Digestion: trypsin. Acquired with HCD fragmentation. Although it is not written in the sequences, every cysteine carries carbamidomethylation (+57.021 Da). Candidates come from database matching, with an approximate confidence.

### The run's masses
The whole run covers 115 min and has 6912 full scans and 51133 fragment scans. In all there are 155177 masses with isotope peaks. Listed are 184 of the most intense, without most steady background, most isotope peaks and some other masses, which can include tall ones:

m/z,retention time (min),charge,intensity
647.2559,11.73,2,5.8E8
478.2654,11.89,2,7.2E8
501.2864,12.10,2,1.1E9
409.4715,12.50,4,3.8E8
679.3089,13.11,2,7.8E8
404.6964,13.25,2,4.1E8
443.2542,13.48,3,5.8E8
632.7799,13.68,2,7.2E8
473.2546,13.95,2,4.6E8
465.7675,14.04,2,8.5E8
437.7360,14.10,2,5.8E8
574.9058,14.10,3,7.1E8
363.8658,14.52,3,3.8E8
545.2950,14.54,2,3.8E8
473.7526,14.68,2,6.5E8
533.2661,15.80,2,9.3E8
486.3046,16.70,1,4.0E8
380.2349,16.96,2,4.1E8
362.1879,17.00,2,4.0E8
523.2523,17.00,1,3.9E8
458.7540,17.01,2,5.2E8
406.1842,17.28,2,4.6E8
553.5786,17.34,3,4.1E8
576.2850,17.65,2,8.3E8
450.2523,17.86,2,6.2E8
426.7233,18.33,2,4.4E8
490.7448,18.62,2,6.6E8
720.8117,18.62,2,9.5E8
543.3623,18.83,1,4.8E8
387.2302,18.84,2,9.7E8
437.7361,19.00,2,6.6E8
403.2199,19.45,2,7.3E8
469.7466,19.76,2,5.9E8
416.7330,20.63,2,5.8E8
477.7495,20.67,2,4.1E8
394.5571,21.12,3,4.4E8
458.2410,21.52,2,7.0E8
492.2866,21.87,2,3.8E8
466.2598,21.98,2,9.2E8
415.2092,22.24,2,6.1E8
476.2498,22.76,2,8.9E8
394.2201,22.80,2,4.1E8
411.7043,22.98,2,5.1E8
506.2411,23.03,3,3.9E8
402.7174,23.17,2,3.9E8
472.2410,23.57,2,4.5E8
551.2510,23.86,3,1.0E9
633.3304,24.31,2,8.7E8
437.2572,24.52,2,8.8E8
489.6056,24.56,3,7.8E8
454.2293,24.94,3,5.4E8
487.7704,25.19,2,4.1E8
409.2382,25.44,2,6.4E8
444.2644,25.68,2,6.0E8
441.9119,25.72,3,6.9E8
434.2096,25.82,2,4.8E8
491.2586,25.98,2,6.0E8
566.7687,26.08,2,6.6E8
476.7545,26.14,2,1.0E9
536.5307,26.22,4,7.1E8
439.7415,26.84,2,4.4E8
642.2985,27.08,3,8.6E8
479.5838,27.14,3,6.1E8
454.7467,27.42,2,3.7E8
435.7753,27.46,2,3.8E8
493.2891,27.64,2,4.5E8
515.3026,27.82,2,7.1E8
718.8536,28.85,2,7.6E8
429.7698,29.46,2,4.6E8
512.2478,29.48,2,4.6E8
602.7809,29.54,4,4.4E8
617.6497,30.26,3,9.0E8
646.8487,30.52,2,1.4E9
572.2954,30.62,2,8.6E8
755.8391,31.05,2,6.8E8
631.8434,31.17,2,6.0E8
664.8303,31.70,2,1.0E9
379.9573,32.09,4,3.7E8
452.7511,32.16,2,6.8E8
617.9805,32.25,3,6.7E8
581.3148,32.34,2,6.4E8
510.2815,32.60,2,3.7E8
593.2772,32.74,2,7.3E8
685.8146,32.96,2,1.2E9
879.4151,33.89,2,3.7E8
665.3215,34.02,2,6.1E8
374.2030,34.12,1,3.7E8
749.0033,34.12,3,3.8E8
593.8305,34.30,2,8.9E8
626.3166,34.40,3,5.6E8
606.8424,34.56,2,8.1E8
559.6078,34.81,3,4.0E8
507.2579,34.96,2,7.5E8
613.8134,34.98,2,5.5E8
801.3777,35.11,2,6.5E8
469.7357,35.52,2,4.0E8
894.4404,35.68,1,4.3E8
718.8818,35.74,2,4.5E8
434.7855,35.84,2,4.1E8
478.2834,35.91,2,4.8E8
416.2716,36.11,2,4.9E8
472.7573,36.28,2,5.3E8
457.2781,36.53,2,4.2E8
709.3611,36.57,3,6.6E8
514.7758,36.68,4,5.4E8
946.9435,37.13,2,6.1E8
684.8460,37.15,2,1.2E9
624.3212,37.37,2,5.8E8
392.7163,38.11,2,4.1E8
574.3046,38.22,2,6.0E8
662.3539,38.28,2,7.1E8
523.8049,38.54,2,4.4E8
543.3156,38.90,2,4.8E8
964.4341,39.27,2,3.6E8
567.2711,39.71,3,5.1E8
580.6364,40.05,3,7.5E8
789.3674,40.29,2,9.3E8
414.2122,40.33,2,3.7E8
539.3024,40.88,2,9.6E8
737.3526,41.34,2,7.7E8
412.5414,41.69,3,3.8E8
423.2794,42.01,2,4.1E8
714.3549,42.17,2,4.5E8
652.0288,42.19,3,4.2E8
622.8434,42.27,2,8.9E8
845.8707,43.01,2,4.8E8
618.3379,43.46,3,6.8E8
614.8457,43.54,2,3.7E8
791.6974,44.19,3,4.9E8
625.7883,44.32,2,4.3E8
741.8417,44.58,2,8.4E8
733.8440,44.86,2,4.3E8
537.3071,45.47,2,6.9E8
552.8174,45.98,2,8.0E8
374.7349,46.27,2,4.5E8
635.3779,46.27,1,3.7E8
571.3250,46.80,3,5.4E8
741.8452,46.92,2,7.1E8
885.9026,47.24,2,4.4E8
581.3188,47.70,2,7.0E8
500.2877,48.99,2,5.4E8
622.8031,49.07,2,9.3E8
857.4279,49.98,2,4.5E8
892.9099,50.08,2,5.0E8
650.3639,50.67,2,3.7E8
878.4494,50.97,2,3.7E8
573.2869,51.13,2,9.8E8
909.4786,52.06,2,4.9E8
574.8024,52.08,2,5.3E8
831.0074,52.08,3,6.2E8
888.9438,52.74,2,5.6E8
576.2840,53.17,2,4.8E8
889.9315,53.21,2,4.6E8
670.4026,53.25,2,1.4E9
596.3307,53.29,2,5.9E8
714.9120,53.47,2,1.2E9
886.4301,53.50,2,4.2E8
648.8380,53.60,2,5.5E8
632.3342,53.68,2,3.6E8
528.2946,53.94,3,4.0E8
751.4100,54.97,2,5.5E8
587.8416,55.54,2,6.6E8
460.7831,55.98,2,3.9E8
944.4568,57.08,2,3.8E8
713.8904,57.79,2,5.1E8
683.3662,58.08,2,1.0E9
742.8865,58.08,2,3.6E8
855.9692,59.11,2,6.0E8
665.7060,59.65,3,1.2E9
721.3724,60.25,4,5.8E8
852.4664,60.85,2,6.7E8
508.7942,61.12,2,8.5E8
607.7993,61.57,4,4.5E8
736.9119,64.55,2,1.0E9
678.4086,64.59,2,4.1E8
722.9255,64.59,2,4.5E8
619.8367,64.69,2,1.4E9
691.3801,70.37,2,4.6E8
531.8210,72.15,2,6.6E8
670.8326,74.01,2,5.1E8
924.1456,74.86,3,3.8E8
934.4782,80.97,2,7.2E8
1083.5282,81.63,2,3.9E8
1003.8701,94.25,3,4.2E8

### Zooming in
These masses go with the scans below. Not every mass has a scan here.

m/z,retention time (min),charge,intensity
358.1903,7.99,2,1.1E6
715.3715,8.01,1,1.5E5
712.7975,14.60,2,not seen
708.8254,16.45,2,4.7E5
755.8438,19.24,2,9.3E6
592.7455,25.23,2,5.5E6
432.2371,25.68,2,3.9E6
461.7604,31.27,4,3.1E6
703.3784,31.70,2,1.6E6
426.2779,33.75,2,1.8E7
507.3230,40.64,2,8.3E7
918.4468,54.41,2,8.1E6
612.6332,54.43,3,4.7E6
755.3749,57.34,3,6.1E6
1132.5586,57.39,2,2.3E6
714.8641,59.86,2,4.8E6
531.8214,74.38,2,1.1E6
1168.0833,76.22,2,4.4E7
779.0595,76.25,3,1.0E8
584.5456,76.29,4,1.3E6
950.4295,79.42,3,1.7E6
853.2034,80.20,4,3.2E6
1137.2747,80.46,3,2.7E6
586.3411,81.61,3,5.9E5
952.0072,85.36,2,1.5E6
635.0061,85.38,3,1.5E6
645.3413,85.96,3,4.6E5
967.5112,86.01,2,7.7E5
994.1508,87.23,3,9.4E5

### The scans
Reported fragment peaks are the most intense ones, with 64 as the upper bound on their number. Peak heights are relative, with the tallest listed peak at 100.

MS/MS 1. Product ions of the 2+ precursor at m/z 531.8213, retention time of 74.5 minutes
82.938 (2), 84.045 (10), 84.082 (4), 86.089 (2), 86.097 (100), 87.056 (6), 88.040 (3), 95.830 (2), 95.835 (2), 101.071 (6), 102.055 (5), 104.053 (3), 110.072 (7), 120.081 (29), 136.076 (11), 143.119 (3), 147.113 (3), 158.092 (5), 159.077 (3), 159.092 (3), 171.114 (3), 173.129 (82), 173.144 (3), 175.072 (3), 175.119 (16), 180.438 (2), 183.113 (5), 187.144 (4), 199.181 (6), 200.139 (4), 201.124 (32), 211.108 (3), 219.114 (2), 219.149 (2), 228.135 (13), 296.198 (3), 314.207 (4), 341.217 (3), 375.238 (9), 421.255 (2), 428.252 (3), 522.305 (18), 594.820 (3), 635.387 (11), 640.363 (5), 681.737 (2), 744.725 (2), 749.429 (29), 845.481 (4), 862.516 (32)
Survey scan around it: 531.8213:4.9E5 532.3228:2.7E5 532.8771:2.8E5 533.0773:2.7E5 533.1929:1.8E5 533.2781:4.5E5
Ions assigned:
86.097  Imm-L/I
173.129  a2
201.124  b2
862.516  y7
749.429  y6
120.081  Imm-F
522.305  y4
175.119  y1
228.135  internal LN
635.387  y5
375.238  y3
87.056  Imm-N
158.092  y1-NH3
183.113  b2-H2O
200.139  internal LN-CO
314.207  b3
845.481  y7-NH3
296.198  b3-H2O
341.217  internal ILN
428.252  b4
Best candidate: SILNLFSLR (confidence 0.99)

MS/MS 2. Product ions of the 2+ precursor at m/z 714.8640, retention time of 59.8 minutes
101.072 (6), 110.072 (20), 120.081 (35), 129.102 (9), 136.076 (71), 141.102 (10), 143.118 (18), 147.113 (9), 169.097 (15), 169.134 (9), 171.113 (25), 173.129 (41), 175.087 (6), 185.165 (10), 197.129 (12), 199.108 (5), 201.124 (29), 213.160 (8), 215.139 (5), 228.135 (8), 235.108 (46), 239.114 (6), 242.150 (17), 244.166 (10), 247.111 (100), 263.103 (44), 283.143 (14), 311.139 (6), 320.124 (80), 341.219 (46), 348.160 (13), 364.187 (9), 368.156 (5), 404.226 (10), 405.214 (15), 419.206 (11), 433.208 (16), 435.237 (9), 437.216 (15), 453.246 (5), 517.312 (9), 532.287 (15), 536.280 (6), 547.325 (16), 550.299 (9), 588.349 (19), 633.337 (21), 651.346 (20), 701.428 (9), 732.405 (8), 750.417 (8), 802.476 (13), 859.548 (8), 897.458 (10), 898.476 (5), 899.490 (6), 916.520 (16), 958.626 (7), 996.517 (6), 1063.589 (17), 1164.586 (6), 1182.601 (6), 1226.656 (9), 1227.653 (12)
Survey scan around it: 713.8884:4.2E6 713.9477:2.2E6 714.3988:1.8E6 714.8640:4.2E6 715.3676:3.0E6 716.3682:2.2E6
Ions assigned:
247.111  y2
320.124  b3
235.108  a2
263.103  b2
120.081  Imm-F
651.346  internal PTHTIT
110.072  Imm-H
433.208  b4
532.287  b10-H2O++
405.214  a4
437.216  internal PTHT
348.160  y3
897.458  y8
435.237  internal VPTH
550.299  internal PTHTI
996.517  y9
453.246  internal THTI
Best candidate: DFGIVPTHTITPM (confidence 0.99)
Looks chimeric with: SIYFNTLALAGTR (2+), giving b2 201.124, b3 364.187, y4 404.226, y5 517.312, y6 588.349, y7 701.428, y8 802.476, y9 916.520, y10 1063.589, y11 1226.656

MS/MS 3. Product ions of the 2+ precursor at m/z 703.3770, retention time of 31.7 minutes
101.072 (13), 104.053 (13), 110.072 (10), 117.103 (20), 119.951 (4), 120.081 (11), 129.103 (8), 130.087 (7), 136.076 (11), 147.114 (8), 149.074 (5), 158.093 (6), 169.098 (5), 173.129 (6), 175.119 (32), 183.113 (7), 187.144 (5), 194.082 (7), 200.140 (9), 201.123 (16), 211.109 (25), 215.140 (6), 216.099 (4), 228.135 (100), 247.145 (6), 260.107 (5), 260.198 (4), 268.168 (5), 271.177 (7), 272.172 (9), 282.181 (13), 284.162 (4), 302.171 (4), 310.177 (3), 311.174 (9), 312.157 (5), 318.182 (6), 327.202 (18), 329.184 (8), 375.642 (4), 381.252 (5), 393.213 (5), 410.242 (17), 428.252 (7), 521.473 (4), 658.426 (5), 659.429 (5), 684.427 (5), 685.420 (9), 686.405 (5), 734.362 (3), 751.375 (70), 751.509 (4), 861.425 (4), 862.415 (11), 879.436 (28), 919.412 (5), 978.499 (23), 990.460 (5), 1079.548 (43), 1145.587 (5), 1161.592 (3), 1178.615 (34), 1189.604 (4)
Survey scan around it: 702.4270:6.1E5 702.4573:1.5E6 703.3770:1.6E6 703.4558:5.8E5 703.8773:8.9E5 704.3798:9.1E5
Ions assigned:
228.135  b2
751.375  y7
1079.548  y10
1178.615  y11
175.119  y1
879.436  y8
211.109  b2-NH3
978.499  y9
327.202  b3
410.242  b4-H2O
201.123  internal VT
101.072  Imm-Q
862.415  y8-NH3
120.081  Imm-F
200.140  a2
311.174  internal QVT-H2O
329.184  internal QVT
428.252  b4
183.113  internal VT-H2O
173.129  internal VT-CO
158.093  y1-NH3
861.425  y8-H2O
310.177  b3-NH3
1161.592  y11-NH3
Best candidate: VQVTVQPSSTGFR (confidence 0.99)

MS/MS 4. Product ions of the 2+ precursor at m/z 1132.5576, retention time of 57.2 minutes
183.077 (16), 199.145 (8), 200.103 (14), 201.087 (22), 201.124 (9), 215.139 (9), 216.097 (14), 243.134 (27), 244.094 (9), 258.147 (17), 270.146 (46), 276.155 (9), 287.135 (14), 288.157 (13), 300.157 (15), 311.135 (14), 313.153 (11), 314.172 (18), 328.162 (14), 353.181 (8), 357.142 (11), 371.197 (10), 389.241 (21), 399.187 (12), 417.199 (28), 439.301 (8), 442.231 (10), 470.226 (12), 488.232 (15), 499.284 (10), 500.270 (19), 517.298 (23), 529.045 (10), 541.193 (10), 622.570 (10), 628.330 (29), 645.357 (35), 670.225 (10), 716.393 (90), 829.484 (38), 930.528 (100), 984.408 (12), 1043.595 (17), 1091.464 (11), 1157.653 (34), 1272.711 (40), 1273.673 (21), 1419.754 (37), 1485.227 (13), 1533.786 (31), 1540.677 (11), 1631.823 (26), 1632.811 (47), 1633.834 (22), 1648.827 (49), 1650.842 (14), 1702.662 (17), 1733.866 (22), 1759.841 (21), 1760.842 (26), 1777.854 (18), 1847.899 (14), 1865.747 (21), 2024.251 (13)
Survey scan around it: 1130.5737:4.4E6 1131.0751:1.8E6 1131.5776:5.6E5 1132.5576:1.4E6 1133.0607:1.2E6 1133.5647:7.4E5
Ions assigned:
930.528  y8
716.393  y6
1648.827  y14
270.146  b3-H2O
829.484  y7
1419.754  y12
645.357  y5
1157.653  y10
1533.786  y13
628.330  y5-NH3
417.199  b4
243.134  internal IE
1631.823  y14-NH3
1760.842  y15-NH3 iso1
517.298  y4
201.087  internal EA
389.241  y3
1759.841  y15-NH3
500.270  y4-NH3
314.172  internal IEA
258.147  y2-H2O
1043.595  y9
183.077  internal EA-H2O
488.232  b5
200.103  internal AQ
1847.899  y16
216.097  internal QD-CO
328.162  internal AQQ
288.157  b3
470.226  b5-H2O
399.187  b4-H2O
499.284  y4-H2O
442.231  internal IEAQ
276.155  y2
215.139  internal IT
201.124  internal SI
244.094  internal QD
Best candidate: SSIEAQDNFDNITLAQQLEK (confidence 0.99)

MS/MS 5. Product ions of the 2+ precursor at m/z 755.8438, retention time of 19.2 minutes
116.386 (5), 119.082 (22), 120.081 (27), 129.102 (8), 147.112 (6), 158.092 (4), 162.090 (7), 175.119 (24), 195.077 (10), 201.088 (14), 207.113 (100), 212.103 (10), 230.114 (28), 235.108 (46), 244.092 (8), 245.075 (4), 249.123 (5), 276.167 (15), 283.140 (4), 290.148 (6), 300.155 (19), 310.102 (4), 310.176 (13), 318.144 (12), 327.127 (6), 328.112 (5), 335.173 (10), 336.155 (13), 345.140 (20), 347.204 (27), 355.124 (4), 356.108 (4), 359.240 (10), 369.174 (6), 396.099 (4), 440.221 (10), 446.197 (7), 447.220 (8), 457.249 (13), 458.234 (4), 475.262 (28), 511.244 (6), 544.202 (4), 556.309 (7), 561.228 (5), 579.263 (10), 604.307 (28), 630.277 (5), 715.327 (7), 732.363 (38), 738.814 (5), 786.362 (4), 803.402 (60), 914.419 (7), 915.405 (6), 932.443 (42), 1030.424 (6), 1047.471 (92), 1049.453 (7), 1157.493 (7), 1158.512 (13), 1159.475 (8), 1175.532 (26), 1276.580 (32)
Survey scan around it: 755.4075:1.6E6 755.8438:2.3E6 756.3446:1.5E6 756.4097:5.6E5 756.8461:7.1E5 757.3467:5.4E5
Ions assigned:
207.113  a2
1047.471  y9
803.402  y7
235.108  b2
932.443  y8
732.363  y6
1276.580  y11
604.307  y5
475.262  y4
230.114  internal TQ
120.081  Imm-F
347.204  y3
1175.532  y10
175.119  y1
345.140  internal TQD
276.167  y2
201.088  internal EA
1158.512  y10-NH3
457.249  y4-H2O
336.155  b3
318.144  b3-H2O
212.103  internal TQ-H2O
579.263  y10-H2O++
244.092  internal QD
630.277  y11-NH3++
249.123  internal FT
561.228  b5-H2O
158.092  y1-NH3
458.234  y4-NH3
245.075  internal DE
Best candidate: SFTQDEAQEQATR (confidence 0.99)

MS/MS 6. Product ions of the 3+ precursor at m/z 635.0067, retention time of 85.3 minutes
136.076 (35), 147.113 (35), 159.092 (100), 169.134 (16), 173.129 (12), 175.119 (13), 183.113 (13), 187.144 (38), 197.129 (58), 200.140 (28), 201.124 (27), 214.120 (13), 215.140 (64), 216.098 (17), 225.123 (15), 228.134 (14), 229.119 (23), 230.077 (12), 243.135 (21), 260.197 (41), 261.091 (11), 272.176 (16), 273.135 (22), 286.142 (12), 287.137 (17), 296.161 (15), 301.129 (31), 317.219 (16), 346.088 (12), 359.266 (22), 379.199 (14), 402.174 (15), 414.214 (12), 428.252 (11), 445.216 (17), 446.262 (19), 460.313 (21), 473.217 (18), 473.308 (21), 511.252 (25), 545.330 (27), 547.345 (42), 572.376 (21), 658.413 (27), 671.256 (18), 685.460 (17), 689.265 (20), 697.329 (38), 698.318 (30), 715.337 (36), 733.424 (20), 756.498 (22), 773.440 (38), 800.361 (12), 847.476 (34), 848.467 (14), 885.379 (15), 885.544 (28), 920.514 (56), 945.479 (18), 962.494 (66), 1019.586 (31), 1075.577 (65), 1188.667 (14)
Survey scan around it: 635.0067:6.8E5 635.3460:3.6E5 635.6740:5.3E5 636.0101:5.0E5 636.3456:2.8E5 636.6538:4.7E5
Ions assigned:
159.092  Imm-W
962.494  y8
1075.577  y9
215.140  a2
547.345  y5
260.197  y2
697.329  b6-H2O
715.337  b6
147.113  y1
301.129  internal NW
698.318  b6-NH3
201.124  internal TV
511.252  b5-H2O
229.119  internal ID
273.135  internal NW-CO
359.266  y3
460.313  y4
243.135  b2
733.424  y6
473.217  internal ATNW
216.098  internal TN
287.137  internal ATN
225.123  b2-H2O
296.161  b3-H2O
402.174  internal TNW
1188.667  y10
183.113  internal TV-H2O
230.077  internal DN
173.129  internal TV-CO
414.214  internal NWI
Best candidate: EIATNWIIDNWSTVLK (confidence 0.99)
Looks chimeric with: TLDDDEPVVFDIVEGLK (3+), giving y3 317.219, y4 446.262, y5 545.330, y6 658.413, b6 689.265, y7 773.440, b8 885.379, y8 920.514

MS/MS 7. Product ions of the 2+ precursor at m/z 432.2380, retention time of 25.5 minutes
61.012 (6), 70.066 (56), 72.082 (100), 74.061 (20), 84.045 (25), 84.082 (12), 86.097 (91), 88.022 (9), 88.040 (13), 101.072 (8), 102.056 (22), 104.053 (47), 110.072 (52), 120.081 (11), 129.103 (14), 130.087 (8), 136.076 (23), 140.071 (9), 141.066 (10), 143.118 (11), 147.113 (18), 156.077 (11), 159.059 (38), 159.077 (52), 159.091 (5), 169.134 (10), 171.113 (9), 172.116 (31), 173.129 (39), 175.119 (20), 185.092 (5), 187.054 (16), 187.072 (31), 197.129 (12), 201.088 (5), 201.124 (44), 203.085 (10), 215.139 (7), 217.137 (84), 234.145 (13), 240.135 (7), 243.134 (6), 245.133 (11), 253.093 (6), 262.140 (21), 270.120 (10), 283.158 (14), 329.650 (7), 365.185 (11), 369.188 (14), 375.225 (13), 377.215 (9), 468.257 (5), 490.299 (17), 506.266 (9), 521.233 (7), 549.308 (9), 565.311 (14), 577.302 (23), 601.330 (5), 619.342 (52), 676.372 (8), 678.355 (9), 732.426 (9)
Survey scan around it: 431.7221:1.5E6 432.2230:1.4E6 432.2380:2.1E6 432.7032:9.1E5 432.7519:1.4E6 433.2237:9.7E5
Ions assigned:
86.097  Imm-L/I
217.137  a2
619.342  y5
104.053  Imm-M
84.045  Imm-E-H2O
102.056  Imm-E
175.119  y1
74.061  Imm-T
490.299  y4
245.133  b2
377.215  y3
732.426  y6
601.330  y5-H2O
Best candidate: MIEITTR (confidence 0.98)
Looks chimeric with: DAVAMIDK (2+), giving y1 147.113, b2 187.072, y2 262.140, y3 375.225, y4 506.266, y5 577.302, y6 676.372

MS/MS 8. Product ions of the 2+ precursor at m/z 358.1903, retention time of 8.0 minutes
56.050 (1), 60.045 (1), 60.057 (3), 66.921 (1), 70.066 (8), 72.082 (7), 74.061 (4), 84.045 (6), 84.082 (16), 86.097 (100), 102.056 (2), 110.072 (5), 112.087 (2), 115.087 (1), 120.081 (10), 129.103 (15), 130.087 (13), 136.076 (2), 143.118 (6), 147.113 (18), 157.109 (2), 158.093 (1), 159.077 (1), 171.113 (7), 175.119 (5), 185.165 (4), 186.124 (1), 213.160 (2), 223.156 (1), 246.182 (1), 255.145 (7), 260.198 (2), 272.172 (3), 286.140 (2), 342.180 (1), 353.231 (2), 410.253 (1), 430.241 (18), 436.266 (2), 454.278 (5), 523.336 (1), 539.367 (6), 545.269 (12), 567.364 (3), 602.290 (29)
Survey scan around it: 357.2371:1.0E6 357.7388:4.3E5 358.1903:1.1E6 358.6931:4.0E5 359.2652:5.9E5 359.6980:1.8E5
Ions assigned:
86.097  Imm-L/I
602.290  y6
430.241  y4
545.269  y5
70.066  Imm-P
171.113  b2
255.145  y2-NH3
143.118  a2
175.119  y1
272.172  y2
286.140  b3
112.087  Imm-R-NH3
157.109  y1-H2O
159.077  internal AS
158.093  y1-NH3
60.045  Imm-S
342.180  y3-NH3
Best candidate: LGDASPR (confidence 0.98)

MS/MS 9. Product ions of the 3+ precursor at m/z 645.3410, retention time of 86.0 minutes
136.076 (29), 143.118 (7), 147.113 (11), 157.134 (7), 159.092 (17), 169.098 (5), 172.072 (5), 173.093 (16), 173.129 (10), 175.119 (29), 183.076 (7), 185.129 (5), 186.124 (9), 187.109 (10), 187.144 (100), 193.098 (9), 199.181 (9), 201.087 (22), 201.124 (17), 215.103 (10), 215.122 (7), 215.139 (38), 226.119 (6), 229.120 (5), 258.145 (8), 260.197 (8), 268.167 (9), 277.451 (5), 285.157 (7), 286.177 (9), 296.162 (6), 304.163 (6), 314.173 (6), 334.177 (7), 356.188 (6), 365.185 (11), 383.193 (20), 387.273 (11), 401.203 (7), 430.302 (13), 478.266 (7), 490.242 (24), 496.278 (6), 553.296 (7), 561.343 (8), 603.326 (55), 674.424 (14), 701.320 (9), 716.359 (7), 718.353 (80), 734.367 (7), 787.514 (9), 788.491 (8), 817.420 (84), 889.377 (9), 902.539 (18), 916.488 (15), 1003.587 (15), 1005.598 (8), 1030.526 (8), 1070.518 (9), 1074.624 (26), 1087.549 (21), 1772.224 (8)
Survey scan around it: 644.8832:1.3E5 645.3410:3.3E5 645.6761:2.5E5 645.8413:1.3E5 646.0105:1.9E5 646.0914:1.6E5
Ions assigned:
817.420  y6
718.353  y5
603.326  y4
175.119  y1
136.076  Imm-Y
490.242  y3
201.087  b2
1087.549  y9
383.193  b4-H2O
201.124  internal IS
159.092  Imm-W
173.093  a2
916.488  y7
173.129  internal IS-CO
215.103  internal VD
187.109  internal VD-CO
1070.518  y9-NH3
286.177  a3
701.320  y5-NH3
1030.526  y8
258.145  internal SIG
734.367  b7
183.076  b2-H2O
716.359  b7-H2O
285.157  internal LGN
401.203  b4
553.296  b6-H2O
334.177  internal IGY
157.134  internal AI-CO
314.173  b3
304.163  y2
296.162  b3-H2O
496.278  b5-H2O
229.120  internal DL
185.129  internal AI
172.072  internal GN
Best candidate: EAISIGYLGNVVDLWER (confidence 0.99)
Looks chimeric with: TLATDILMGLIK (2+), giving y1 147.113, b2 215.139, y2 260.197, y4 430.302, y5 561.343, y6 674.424, y7 787.514, y8 902.539, y9 1003.587, y10 1074.624

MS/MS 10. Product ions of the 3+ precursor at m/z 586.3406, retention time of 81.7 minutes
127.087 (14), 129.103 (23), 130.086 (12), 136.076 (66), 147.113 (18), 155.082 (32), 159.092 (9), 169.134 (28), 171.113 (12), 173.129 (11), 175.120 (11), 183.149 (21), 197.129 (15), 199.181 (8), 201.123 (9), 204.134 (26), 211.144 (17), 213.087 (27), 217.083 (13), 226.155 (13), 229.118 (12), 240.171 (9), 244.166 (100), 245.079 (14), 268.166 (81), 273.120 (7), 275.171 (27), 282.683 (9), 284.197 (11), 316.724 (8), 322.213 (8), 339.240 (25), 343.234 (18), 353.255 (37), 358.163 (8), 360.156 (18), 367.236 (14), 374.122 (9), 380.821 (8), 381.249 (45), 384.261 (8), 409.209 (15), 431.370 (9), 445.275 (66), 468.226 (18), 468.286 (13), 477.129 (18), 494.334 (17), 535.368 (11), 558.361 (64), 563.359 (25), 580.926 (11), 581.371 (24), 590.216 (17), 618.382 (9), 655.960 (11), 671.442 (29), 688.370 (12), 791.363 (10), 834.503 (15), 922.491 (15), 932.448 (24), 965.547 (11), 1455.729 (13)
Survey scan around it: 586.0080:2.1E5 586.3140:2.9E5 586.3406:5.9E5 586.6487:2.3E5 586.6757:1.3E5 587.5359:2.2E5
Ions assigned:
268.166  b3
445.275  y5
136.076  Imm-Y
558.361  y6
155.082  b2
671.442  y7
275.171  y3
204.134  y2
339.240  a4
563.359  b6
129.103  y1-H2O
360.156  internal PDF
147.113  y1
922.491  b9
834.503  y8
409.209  internal PVPD
367.236  b4
127.087  a2
130.086  y1-NH3
284.197  internal IIG
240.171  a3
Best candidate: GPLVPVPDFYIIGLAGK at M+1 (confidence 0.99)

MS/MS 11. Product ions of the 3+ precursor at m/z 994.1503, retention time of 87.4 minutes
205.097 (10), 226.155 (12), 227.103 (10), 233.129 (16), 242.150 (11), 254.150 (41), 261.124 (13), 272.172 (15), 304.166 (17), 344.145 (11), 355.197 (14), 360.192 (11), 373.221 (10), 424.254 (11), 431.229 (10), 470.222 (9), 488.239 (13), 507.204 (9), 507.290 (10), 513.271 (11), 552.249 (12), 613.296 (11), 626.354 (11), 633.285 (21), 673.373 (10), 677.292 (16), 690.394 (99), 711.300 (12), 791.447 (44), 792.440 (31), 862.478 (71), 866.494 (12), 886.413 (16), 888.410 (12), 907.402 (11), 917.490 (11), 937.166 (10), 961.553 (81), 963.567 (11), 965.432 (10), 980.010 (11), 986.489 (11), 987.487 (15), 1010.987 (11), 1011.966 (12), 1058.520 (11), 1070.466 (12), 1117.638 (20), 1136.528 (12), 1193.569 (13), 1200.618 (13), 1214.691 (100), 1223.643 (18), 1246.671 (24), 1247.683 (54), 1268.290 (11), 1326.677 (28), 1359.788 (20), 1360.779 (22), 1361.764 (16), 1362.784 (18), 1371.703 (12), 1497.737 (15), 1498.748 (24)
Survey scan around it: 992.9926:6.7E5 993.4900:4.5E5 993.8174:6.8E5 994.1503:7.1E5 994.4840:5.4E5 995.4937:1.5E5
Ions assigned:
1214.691  y12
690.394  y6
961.553  y9
862.478  y8
791.447  y7
254.150  internal PGV
1117.638  y11
304.166  b3
1361.764  y13
987.487  parent-H2O+++
711.300  b6
424.254  internal PGVVA
360.192  internal PYV
344.145  internal VED
673.373  y6-NH3
431.229  internal PYVA
205.097  b2
Best candidate: GFVEDYPYVAMDTEFPGVVATPLGTFR at M+2 (confidence 0.90)

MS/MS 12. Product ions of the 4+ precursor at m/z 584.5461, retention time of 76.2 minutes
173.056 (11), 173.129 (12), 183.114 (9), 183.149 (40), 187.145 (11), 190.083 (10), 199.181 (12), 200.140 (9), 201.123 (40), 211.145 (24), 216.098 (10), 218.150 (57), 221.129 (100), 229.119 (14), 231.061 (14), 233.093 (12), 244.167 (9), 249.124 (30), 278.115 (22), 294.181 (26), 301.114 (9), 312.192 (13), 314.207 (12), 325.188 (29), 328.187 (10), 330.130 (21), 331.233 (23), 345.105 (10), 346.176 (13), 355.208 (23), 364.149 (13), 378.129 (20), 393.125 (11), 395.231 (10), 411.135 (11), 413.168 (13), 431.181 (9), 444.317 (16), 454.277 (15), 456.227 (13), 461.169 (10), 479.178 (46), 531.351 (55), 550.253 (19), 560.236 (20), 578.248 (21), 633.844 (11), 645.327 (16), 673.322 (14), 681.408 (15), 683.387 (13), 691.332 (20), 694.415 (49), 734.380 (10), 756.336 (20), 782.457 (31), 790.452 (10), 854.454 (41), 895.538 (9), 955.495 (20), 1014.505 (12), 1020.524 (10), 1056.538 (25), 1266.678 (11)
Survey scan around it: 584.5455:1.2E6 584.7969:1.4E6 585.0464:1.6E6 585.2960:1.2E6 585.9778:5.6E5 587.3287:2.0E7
Ions assigned:
221.129  a2
218.150  y2
531.351  y5
694.415  y6
479.178  b4
854.454  y7
183.149  internal PL-CO
201.123  y2-NH3
249.124  b2
294.181  internal TPL-H2O
1056.538  y9
211.145  internal PL
331.233  y3
278.115  internal YN
578.248  b5
330.130  internal DDV
560.236  b5-H2O
691.332  b6
378.129  internal FDD
955.495  y8
550.253  a5
444.317  y4
231.061  internal DD
673.322  b6-H2O
364.149  b3
312.192  internal TPL
314.207  y3-NH3
633.844  y11++
393.125  internal CYS-H2O
1266.678  y11
411.135  internal CYS
461.169  b4-H2O
216.098  internal NT
328.187  internal DVL
200.140  y2-H2O
Best candidate: TFDDVLYNTPLTTCYSLIAK (confidence 0.99)
Looks chimeric with: DGQPLNMILDDGGDLTNLVHAK (4+), giving b2 173.056, b3 301.114, y3 355.208, y4 454.277, y6 681.408, b7 756.336, y7 782.457, y8 895.538

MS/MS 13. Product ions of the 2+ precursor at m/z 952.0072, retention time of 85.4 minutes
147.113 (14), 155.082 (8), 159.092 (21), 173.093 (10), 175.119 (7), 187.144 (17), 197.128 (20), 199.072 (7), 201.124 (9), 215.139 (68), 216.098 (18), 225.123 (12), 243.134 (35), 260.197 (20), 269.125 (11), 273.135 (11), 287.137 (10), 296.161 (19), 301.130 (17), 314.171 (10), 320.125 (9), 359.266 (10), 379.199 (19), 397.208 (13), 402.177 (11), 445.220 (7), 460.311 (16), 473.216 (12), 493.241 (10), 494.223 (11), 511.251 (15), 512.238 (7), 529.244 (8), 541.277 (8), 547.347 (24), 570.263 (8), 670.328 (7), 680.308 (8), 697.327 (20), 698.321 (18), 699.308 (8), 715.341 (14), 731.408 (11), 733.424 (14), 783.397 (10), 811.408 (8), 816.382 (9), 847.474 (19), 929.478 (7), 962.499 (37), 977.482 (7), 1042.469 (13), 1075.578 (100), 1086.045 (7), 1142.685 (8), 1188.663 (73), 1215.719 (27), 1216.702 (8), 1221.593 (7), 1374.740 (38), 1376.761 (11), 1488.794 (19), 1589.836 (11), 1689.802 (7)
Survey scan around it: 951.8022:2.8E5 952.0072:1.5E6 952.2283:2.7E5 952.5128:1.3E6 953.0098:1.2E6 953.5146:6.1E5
The same neutral mass as scan 6, at another charge and at about the same time. Shared peaks include scan 6's y2, y3, y4, y5, y6, y8, y9 and y10.
Ions assigned:
1075.578  y9
1188.663  y10
215.139  a2
1374.740  y11
962.499  y8
243.134  b2
547.347  y5
159.092  Imm-W
697.327  b6-H2O
260.197  y2
847.474  y7
296.161  b3-H2O
1488.794  y12
698.321  b6-NH3
216.098  internal TN
301.130  internal NW
460.311  y4
511.251  b5-H2O
715.341  b6
733.424  y6
147.113  y1
397.208  b4-H2O
225.123  b2-H2O
473.216  internal ATNW
1589.836  y13
269.125  internal ATN-H2O
402.177  internal TNW
273.135  internal NW-CO
173.093  internal AT
287.137  internal ATN
314.171  b3
359.266  y3
201.124  internal TV
529.244  internal IDNW
155.082  internal AT-H2O
512.238  b5-NH3
Best candidate: EIATNWIIDNWSTVLK (confidence 0.99)

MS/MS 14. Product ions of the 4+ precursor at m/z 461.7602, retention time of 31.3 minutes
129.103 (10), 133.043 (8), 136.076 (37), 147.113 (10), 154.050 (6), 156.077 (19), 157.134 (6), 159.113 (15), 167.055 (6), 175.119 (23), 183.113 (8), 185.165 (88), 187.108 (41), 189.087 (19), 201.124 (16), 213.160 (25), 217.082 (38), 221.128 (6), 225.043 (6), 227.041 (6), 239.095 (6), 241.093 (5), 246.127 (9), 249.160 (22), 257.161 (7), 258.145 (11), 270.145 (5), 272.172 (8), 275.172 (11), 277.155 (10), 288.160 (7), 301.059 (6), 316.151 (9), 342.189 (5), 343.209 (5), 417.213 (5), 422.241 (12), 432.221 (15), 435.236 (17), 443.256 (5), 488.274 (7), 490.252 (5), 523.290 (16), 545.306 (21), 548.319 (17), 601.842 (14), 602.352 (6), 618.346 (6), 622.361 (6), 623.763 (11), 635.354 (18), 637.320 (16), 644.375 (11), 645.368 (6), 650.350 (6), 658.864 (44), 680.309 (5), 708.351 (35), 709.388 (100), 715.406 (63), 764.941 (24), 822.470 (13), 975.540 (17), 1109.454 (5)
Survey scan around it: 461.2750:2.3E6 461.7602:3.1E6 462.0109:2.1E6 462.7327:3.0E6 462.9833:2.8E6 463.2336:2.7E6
Ions assigned:
715.406  y13++
658.864  y12++
187.108  b2
764.941  y14++
175.119  y1
545.306  y5
975.540  y9
523.290  b10-H2O++
432.221  y4
159.113  a2
601.842  y11++
644.375  y6
316.151  b3
288.160  a3
488.274  y9++
342.189  internal NAR
Best candidate: VSEVLNARPPHVIGAER (confidence 0.99)

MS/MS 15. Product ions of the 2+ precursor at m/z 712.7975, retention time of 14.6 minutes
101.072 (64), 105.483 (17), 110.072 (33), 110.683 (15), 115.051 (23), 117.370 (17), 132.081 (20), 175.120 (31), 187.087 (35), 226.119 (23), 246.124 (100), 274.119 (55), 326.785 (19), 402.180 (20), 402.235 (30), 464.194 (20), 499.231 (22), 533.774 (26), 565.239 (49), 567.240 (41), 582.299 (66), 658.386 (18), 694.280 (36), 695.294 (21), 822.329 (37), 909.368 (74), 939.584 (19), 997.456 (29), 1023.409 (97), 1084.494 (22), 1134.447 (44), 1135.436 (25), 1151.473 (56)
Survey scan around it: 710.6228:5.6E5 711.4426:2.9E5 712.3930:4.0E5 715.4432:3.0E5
Ions assigned:
246.124  a2
1023.409  y8
909.368  y7
101.072  Imm-Q
1151.473  y9
274.119  b2
565.239  y4
1134.447  y9-NH3
567.240  y9-H2O++
822.329  y6
694.280  y5
175.120  y1
464.194  y3
402.180  b3
Best candidate: SWQNSQETCER (confidence 0.99)

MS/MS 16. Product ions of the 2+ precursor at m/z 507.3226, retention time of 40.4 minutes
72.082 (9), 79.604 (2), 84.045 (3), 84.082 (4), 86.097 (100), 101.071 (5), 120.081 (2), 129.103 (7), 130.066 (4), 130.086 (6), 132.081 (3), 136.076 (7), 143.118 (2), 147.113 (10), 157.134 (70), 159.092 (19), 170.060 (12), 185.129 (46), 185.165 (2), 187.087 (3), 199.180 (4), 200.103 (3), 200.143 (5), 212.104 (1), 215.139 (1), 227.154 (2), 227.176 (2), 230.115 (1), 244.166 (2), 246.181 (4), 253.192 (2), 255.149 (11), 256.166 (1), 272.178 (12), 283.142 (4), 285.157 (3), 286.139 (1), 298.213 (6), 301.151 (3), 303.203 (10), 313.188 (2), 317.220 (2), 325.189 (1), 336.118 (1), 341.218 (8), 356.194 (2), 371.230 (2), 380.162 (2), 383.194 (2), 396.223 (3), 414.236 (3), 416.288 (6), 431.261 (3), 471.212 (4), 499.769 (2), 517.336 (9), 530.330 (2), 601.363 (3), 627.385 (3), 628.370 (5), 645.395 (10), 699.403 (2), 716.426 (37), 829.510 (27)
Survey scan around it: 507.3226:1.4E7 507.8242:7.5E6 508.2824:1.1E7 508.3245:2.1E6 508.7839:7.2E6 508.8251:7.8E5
Ions assigned:
86.097  Imm-L/I
157.134  a2
185.129  b2
829.510  y8
645.395  y6
147.113  y1
72.082  Imm-V
517.336  y5
129.103  y1-H2O
130.086  y1-NH3
628.370  y6-NH3
101.071  Imm-Q
84.082  Imm-K-NH3
200.103  internal QA
84.045  Imm-Q-NH3
627.385  y6-H2O
313.188  internal ALQ
371.230  y7-NH3++
256.166  b3
Best candidate: IAALQAIVSK (confidence 0.65) or anything else (confidence 0.35)

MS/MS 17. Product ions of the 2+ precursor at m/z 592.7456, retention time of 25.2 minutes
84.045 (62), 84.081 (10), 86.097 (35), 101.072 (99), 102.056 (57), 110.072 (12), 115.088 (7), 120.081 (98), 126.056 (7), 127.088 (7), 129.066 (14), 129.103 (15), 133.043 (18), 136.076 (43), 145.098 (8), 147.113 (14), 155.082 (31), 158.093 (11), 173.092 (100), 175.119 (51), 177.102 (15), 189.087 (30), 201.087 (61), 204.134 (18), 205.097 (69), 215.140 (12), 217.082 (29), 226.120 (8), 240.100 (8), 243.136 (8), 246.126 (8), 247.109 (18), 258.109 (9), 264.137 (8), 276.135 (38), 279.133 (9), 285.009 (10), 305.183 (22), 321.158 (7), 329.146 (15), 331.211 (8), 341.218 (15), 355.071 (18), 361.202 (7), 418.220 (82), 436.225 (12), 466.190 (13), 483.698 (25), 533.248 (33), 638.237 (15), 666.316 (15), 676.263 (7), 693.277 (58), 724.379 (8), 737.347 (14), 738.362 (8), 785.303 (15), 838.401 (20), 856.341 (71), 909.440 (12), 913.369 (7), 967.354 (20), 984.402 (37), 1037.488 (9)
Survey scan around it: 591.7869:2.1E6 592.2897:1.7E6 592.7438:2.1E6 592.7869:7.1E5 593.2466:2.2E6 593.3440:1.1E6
Ions assigned:
173.092  a2
101.072  Imm-Q
418.220  y3
856.341  y6
84.045  Imm-E-H2O
201.087  b2
693.277  y5
102.056  Imm-E
175.119  y1
136.076  Imm-Y
984.402  y7
533.248  y4
483.698  y7-H2O++
133.043  Imm-C(cam)
329.146  b3
158.093  y1-NH3
361.202  y2
Best candidate: AEQYCDGWR (confidence 0.99)
Looks chimeric with: FGAATATEMTGK (2+), giving y1 147.113, y2 204.134, b2 205.097, b3 276.135, y3 305.183, y4 436.225, y6 666.316, y7 737.347, y8 838.401, y9 909.440

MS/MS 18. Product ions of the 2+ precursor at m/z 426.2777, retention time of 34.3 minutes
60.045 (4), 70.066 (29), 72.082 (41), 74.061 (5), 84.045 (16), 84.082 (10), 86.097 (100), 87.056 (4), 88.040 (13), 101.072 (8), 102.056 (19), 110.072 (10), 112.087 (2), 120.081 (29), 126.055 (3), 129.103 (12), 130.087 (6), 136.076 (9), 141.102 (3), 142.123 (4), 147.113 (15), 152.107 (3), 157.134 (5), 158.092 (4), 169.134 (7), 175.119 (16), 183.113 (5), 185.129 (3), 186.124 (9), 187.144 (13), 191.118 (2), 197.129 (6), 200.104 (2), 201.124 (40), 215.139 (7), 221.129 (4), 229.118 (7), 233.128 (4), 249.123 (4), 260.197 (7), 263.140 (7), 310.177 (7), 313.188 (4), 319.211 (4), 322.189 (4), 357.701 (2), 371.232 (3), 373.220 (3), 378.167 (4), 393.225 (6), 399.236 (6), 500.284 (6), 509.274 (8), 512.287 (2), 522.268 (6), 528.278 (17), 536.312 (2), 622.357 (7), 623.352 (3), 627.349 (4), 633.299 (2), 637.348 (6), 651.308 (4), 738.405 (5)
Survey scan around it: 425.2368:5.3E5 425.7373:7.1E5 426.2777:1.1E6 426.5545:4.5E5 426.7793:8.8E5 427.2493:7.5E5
Ions assigned: none
Best candidate: unknown

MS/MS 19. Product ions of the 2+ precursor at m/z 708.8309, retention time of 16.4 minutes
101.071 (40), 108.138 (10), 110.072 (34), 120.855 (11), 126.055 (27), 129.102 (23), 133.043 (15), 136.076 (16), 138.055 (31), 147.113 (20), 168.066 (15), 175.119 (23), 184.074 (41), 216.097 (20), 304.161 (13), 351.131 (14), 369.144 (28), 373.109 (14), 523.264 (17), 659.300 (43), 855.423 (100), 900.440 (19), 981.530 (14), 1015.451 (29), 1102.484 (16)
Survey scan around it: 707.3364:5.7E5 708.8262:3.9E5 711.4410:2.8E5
Ions assigned:
855.423  y7
659.300  y5
101.071  Imm-Q
1015.451  y8
175.119  y1
1102.484  y9
133.043  Imm-C(cam)
304.161  y2
Best candidate: VSQSCPVPEEER (confidence 0.90)

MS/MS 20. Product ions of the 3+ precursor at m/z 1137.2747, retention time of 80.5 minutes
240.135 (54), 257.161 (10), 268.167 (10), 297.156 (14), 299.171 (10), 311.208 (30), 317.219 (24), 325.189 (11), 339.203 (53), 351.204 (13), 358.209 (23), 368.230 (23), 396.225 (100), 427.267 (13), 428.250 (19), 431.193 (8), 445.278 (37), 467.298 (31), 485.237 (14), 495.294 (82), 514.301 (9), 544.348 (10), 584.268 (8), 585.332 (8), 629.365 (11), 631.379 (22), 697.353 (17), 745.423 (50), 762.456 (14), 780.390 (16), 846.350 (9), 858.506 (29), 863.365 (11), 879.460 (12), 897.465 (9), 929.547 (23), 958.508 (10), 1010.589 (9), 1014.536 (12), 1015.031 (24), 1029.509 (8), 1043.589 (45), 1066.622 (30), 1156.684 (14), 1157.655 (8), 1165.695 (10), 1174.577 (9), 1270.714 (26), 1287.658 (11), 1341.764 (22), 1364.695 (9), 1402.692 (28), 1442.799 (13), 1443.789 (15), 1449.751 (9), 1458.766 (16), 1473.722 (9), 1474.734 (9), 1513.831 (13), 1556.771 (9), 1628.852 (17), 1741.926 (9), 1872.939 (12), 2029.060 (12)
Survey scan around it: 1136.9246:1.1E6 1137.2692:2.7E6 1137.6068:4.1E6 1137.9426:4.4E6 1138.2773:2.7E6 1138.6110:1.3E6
Ions assigned:
396.225  b5
495.294  b6
240.135  internal PAA
339.203  internal VPAA
745.423  y7
1043.589  y10
445.278  y4
467.298  a6
858.506  y8
1270.714  y12
317.219  y3
368.230  a5
929.547  y9
1341.764  y13
631.379  y6
428.250  y4-NH3
1628.852  y16
1156.684  y11
762.456  b9
1442.799  y14
427.267  y4-H2O
1513.831  y15
325.189  b4
629.365  internal PGITFL
299.171  internal ANL
544.348  y5
268.167  internal VPA
1449.751  y29-NH3++
Best candidate: GVPAAVPGITFLSGGQSELDATANLNAINSVQLGK (confidence 0.99)

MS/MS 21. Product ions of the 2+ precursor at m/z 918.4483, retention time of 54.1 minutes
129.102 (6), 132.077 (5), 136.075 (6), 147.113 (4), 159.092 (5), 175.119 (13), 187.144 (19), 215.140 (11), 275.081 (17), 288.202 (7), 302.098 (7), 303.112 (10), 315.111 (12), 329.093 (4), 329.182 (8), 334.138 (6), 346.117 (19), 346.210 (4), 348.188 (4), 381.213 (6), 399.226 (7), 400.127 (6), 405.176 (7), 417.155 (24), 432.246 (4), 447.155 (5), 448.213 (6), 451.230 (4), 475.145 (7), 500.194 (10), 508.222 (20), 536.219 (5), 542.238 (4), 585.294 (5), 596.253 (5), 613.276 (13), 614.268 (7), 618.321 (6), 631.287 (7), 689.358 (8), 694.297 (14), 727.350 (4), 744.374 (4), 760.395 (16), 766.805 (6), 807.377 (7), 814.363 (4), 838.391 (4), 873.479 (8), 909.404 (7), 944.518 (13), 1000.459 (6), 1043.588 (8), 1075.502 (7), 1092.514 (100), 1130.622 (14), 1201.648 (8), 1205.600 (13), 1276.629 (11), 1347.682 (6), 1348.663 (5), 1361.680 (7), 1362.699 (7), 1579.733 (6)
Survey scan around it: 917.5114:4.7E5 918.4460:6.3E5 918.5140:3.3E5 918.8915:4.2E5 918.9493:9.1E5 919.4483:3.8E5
Ions assigned:
1092.514  y9
417.155  internal NCAA
508.222  y4
187.144  a2
346.117  internal NCA
275.081  internal NC
694.297  y5
613.276  b6-H2O
1205.600  y10
215.140  b2
1276.629  y11
303.112  internal CAA
329.182  b3
631.287  b6
807.377  y6
399.226  internal IPTS
129.102  y1-H2O
1347.682  y12
159.092  Imm-W
147.113  y1
348.188  y3
727.350  b7-NH3
542.238  b5-H2O
744.374  b7
Best candidate: TINCAAIPTSLWCSNK (confidence 0.99)

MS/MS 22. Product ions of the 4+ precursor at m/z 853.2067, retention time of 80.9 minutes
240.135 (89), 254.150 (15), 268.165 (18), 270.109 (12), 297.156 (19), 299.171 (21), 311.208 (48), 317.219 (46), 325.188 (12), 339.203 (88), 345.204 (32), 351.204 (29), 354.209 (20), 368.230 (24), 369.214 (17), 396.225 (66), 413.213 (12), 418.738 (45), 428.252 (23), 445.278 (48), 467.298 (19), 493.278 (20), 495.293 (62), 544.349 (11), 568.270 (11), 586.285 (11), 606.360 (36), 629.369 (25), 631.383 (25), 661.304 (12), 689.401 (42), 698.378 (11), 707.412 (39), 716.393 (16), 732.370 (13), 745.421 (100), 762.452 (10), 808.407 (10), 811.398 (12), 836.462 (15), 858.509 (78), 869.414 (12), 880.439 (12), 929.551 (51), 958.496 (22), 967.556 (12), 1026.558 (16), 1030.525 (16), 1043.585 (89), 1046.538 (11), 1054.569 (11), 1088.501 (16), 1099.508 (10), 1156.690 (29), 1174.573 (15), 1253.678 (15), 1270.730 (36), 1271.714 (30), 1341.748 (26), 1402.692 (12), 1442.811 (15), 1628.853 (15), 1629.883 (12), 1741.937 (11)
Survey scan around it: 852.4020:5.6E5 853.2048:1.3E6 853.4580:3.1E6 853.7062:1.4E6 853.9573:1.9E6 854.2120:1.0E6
The same neutral mass as scan 20, at another charge and at about the same time. Recurring here: that scan's y8, y9, y10, y11, y12, y13, y14 and y16.
Ions assigned:
745.421  y7
240.135  internal PAA
1043.585  y10
339.203  internal VPAA
858.509  y8
396.225  b5
495.293  b6
929.551  y9
445.278  y4
317.219  y3
1270.730  y12
1156.690  y11
1341.748  y13
629.369  internal PGITFL
631.383  y6
368.230  a5
428.252  y4-NH3
299.171  internal ANL
493.278  internal PAAVPG
467.298  a6
268.165  internal VPA
369.214  internal PGIT
1026.558  y10-NH3
254.150  b3
1628.853  y16
1442.811  y14
1253.678  y12-NH3
325.188  b4
413.213  internal ANLN
544.349  y5
1741.937  y17
762.452  b9
Best candidate: GVPAAVPGITFLSGGQSELDATANLNAINSVQLGK (confidence 0.99)

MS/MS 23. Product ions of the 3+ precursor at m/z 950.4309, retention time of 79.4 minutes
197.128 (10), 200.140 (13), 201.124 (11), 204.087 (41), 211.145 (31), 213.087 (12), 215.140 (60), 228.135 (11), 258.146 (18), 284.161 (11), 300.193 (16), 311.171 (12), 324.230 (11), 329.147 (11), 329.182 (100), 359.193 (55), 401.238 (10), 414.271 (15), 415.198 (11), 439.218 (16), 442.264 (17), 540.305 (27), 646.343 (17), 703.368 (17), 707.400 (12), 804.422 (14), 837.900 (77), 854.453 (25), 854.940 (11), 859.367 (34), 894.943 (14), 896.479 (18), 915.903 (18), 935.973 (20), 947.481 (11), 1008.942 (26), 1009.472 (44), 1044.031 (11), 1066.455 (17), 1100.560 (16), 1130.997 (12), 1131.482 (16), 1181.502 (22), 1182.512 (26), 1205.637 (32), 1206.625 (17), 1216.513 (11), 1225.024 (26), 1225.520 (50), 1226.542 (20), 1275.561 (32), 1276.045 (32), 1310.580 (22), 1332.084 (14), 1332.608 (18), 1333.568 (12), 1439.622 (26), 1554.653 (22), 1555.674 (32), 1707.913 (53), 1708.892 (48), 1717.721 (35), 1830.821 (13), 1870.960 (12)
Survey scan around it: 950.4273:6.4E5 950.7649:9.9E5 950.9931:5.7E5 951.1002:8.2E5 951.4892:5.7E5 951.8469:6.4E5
Ions assigned:
1225.520  y20++ iso1
1717.721  y14
859.367  y14++
1275.561  y21++
1008.942  y16++
1439.622  y12
1225.024  y20++
1554.653  y13
1181.502  y19++
1310.580  y11
915.903  y15++
258.146  y2-H2O
1066.455  y17++
439.218  y3
300.193  b3
1332.084  y22++
1830.821  y15
415.198  internal DWL
1216.513  y20-NH3++
401.238  b4
Best candidate: SVLTSTEDWLYDEGEDAERDVYEK (confidence 0.99)

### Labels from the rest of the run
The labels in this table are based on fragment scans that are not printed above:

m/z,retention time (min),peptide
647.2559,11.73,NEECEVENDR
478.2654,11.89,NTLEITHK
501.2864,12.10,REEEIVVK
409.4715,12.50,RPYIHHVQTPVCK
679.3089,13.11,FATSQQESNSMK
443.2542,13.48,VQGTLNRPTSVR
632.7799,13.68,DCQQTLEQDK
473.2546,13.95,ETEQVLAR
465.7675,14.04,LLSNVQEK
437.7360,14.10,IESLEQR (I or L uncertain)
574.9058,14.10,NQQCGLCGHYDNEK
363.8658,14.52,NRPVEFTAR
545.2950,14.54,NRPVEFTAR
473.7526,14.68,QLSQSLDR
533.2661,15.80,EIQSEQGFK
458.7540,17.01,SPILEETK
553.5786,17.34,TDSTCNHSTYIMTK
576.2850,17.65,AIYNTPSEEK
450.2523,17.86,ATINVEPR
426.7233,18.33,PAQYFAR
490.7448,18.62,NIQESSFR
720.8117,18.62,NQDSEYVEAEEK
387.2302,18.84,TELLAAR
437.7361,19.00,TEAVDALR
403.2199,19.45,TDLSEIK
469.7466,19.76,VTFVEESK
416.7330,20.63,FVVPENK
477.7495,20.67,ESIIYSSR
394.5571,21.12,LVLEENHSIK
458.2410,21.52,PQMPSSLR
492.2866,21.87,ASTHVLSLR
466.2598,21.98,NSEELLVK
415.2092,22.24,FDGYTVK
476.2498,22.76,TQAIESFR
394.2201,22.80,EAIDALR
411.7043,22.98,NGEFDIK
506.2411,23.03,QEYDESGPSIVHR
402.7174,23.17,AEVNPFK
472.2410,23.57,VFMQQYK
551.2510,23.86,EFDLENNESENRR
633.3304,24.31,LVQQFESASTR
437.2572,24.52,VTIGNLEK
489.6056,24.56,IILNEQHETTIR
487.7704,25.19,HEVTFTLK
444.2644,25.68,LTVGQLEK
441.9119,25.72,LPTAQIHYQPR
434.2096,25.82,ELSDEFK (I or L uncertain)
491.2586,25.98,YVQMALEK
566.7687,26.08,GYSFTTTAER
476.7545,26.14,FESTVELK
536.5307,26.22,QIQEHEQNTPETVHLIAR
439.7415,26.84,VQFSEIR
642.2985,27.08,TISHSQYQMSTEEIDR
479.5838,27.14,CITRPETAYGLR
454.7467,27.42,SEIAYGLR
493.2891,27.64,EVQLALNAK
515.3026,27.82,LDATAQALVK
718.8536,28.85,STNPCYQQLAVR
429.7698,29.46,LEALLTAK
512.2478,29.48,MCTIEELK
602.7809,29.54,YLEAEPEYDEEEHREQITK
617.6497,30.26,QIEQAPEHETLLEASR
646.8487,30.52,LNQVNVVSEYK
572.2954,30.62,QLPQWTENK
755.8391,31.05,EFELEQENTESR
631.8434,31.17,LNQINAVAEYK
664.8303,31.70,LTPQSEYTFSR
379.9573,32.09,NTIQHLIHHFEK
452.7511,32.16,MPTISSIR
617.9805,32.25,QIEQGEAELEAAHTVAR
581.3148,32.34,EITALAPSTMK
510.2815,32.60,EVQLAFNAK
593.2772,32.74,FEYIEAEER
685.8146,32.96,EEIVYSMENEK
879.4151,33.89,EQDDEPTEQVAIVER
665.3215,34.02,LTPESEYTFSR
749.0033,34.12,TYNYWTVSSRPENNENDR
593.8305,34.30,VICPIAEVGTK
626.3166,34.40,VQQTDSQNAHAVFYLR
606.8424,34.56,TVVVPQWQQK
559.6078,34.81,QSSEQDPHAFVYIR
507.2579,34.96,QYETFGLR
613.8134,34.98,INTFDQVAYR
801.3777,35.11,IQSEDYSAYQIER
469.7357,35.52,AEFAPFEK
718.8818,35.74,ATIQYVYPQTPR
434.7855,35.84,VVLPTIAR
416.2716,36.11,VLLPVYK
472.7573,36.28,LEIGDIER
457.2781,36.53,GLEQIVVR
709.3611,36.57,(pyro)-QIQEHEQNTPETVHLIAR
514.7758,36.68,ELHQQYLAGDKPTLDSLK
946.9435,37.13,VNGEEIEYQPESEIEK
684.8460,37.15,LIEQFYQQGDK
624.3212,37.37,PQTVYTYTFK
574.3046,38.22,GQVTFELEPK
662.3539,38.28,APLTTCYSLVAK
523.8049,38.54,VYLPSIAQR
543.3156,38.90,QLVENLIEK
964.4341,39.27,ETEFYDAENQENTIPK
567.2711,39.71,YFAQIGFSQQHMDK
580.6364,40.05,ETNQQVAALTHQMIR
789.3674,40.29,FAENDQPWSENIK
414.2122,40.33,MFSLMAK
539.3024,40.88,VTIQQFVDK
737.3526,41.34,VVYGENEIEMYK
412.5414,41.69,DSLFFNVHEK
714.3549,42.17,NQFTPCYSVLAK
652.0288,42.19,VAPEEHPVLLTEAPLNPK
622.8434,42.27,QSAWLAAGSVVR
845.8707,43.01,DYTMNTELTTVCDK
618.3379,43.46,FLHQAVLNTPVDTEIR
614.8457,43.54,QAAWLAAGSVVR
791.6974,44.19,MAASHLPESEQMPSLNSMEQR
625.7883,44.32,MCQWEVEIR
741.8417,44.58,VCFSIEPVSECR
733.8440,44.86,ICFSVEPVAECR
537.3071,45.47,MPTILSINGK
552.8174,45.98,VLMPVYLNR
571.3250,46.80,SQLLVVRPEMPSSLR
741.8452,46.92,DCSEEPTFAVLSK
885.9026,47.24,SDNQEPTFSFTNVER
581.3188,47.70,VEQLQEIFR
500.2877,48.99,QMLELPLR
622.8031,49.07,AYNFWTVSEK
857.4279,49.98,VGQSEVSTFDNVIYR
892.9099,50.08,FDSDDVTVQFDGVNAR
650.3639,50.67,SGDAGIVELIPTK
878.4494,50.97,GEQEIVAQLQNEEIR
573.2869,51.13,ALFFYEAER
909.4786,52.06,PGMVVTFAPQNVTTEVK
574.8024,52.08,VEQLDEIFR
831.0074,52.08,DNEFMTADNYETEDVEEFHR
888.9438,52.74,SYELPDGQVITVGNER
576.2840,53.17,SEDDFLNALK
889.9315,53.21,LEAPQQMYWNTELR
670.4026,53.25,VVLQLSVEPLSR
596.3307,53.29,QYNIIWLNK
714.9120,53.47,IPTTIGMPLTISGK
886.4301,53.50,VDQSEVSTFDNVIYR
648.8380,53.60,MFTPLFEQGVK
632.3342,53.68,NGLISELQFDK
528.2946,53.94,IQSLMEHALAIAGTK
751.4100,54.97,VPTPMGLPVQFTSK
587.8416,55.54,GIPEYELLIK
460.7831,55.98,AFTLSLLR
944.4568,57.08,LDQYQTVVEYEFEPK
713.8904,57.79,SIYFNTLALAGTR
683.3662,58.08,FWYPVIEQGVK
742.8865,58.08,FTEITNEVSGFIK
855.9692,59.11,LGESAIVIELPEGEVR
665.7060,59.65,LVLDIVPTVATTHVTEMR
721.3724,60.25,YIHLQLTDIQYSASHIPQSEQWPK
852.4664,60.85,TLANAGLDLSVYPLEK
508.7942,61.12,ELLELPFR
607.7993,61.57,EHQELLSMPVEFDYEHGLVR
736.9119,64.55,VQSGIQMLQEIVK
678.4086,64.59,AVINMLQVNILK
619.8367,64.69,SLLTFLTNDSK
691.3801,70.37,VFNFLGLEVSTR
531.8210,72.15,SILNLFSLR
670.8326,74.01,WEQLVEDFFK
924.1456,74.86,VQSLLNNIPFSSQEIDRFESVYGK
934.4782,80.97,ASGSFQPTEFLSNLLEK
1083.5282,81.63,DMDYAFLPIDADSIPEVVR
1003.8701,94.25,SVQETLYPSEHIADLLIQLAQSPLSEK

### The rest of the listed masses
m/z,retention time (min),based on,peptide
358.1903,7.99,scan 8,LGDASPR
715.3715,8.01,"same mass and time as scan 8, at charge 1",LGDASPR
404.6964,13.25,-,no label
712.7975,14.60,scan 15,SWQNSQETCER
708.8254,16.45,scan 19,VSQSCPVPEEER
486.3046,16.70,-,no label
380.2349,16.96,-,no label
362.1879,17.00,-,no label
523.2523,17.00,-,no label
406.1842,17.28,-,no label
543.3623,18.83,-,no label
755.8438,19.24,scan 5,SFTQDEAQEQATR
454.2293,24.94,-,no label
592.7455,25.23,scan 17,AEQYCDGWR
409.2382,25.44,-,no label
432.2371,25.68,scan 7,MIEITTR
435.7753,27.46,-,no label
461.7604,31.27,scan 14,VSEVLNARPPHVIGAER
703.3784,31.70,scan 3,VQVTVQPSSTGFR
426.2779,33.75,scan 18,no label
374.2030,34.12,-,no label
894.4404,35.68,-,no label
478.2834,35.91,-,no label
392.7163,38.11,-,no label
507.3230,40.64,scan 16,IAALQAIVSK (uncertain)
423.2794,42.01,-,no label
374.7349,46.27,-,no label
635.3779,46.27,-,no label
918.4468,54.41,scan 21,TINCAAIPTSLWCSNK
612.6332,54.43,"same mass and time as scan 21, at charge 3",TINCAAIPTSLWCSNK
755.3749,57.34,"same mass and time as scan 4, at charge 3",SSIEAQDNFDNITLAQQLEK
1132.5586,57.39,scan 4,SSIEAQDNFDNITLAQQLEK
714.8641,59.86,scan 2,DFGIVPTHTITPM
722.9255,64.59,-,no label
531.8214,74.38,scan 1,SILNLFSLR
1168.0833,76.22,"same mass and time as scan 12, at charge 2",TFDDVLYNTPLTTCYSLIAK
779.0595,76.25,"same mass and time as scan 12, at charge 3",TFDDVLYNTPLTTCYSLIAK
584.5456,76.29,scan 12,TFDDVLYNTPLTTCYSLIAK
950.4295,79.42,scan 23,SVLTSTEDWLYDEGEDAERDVYEK
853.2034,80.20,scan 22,GVPAAVPGITFLSGGQSELDATANLNAINSVQLGK
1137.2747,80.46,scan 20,GVPAAVPGITFLSGGQSELDATANLNAINSVQLGK
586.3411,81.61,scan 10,GPLVPVPDFYIIGLAGK at M+1
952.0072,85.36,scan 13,EIATNWIIDNWSTVLK
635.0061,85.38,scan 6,EIATNWIIDNWSTVLK
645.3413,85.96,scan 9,EAISIGYLGNVVDLWER
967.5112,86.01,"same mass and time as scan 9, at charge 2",EAISIGYLGNVVDLWER
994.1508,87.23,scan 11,GFVEDYPYVAMDTEFPGVVATPLGTFR at M+2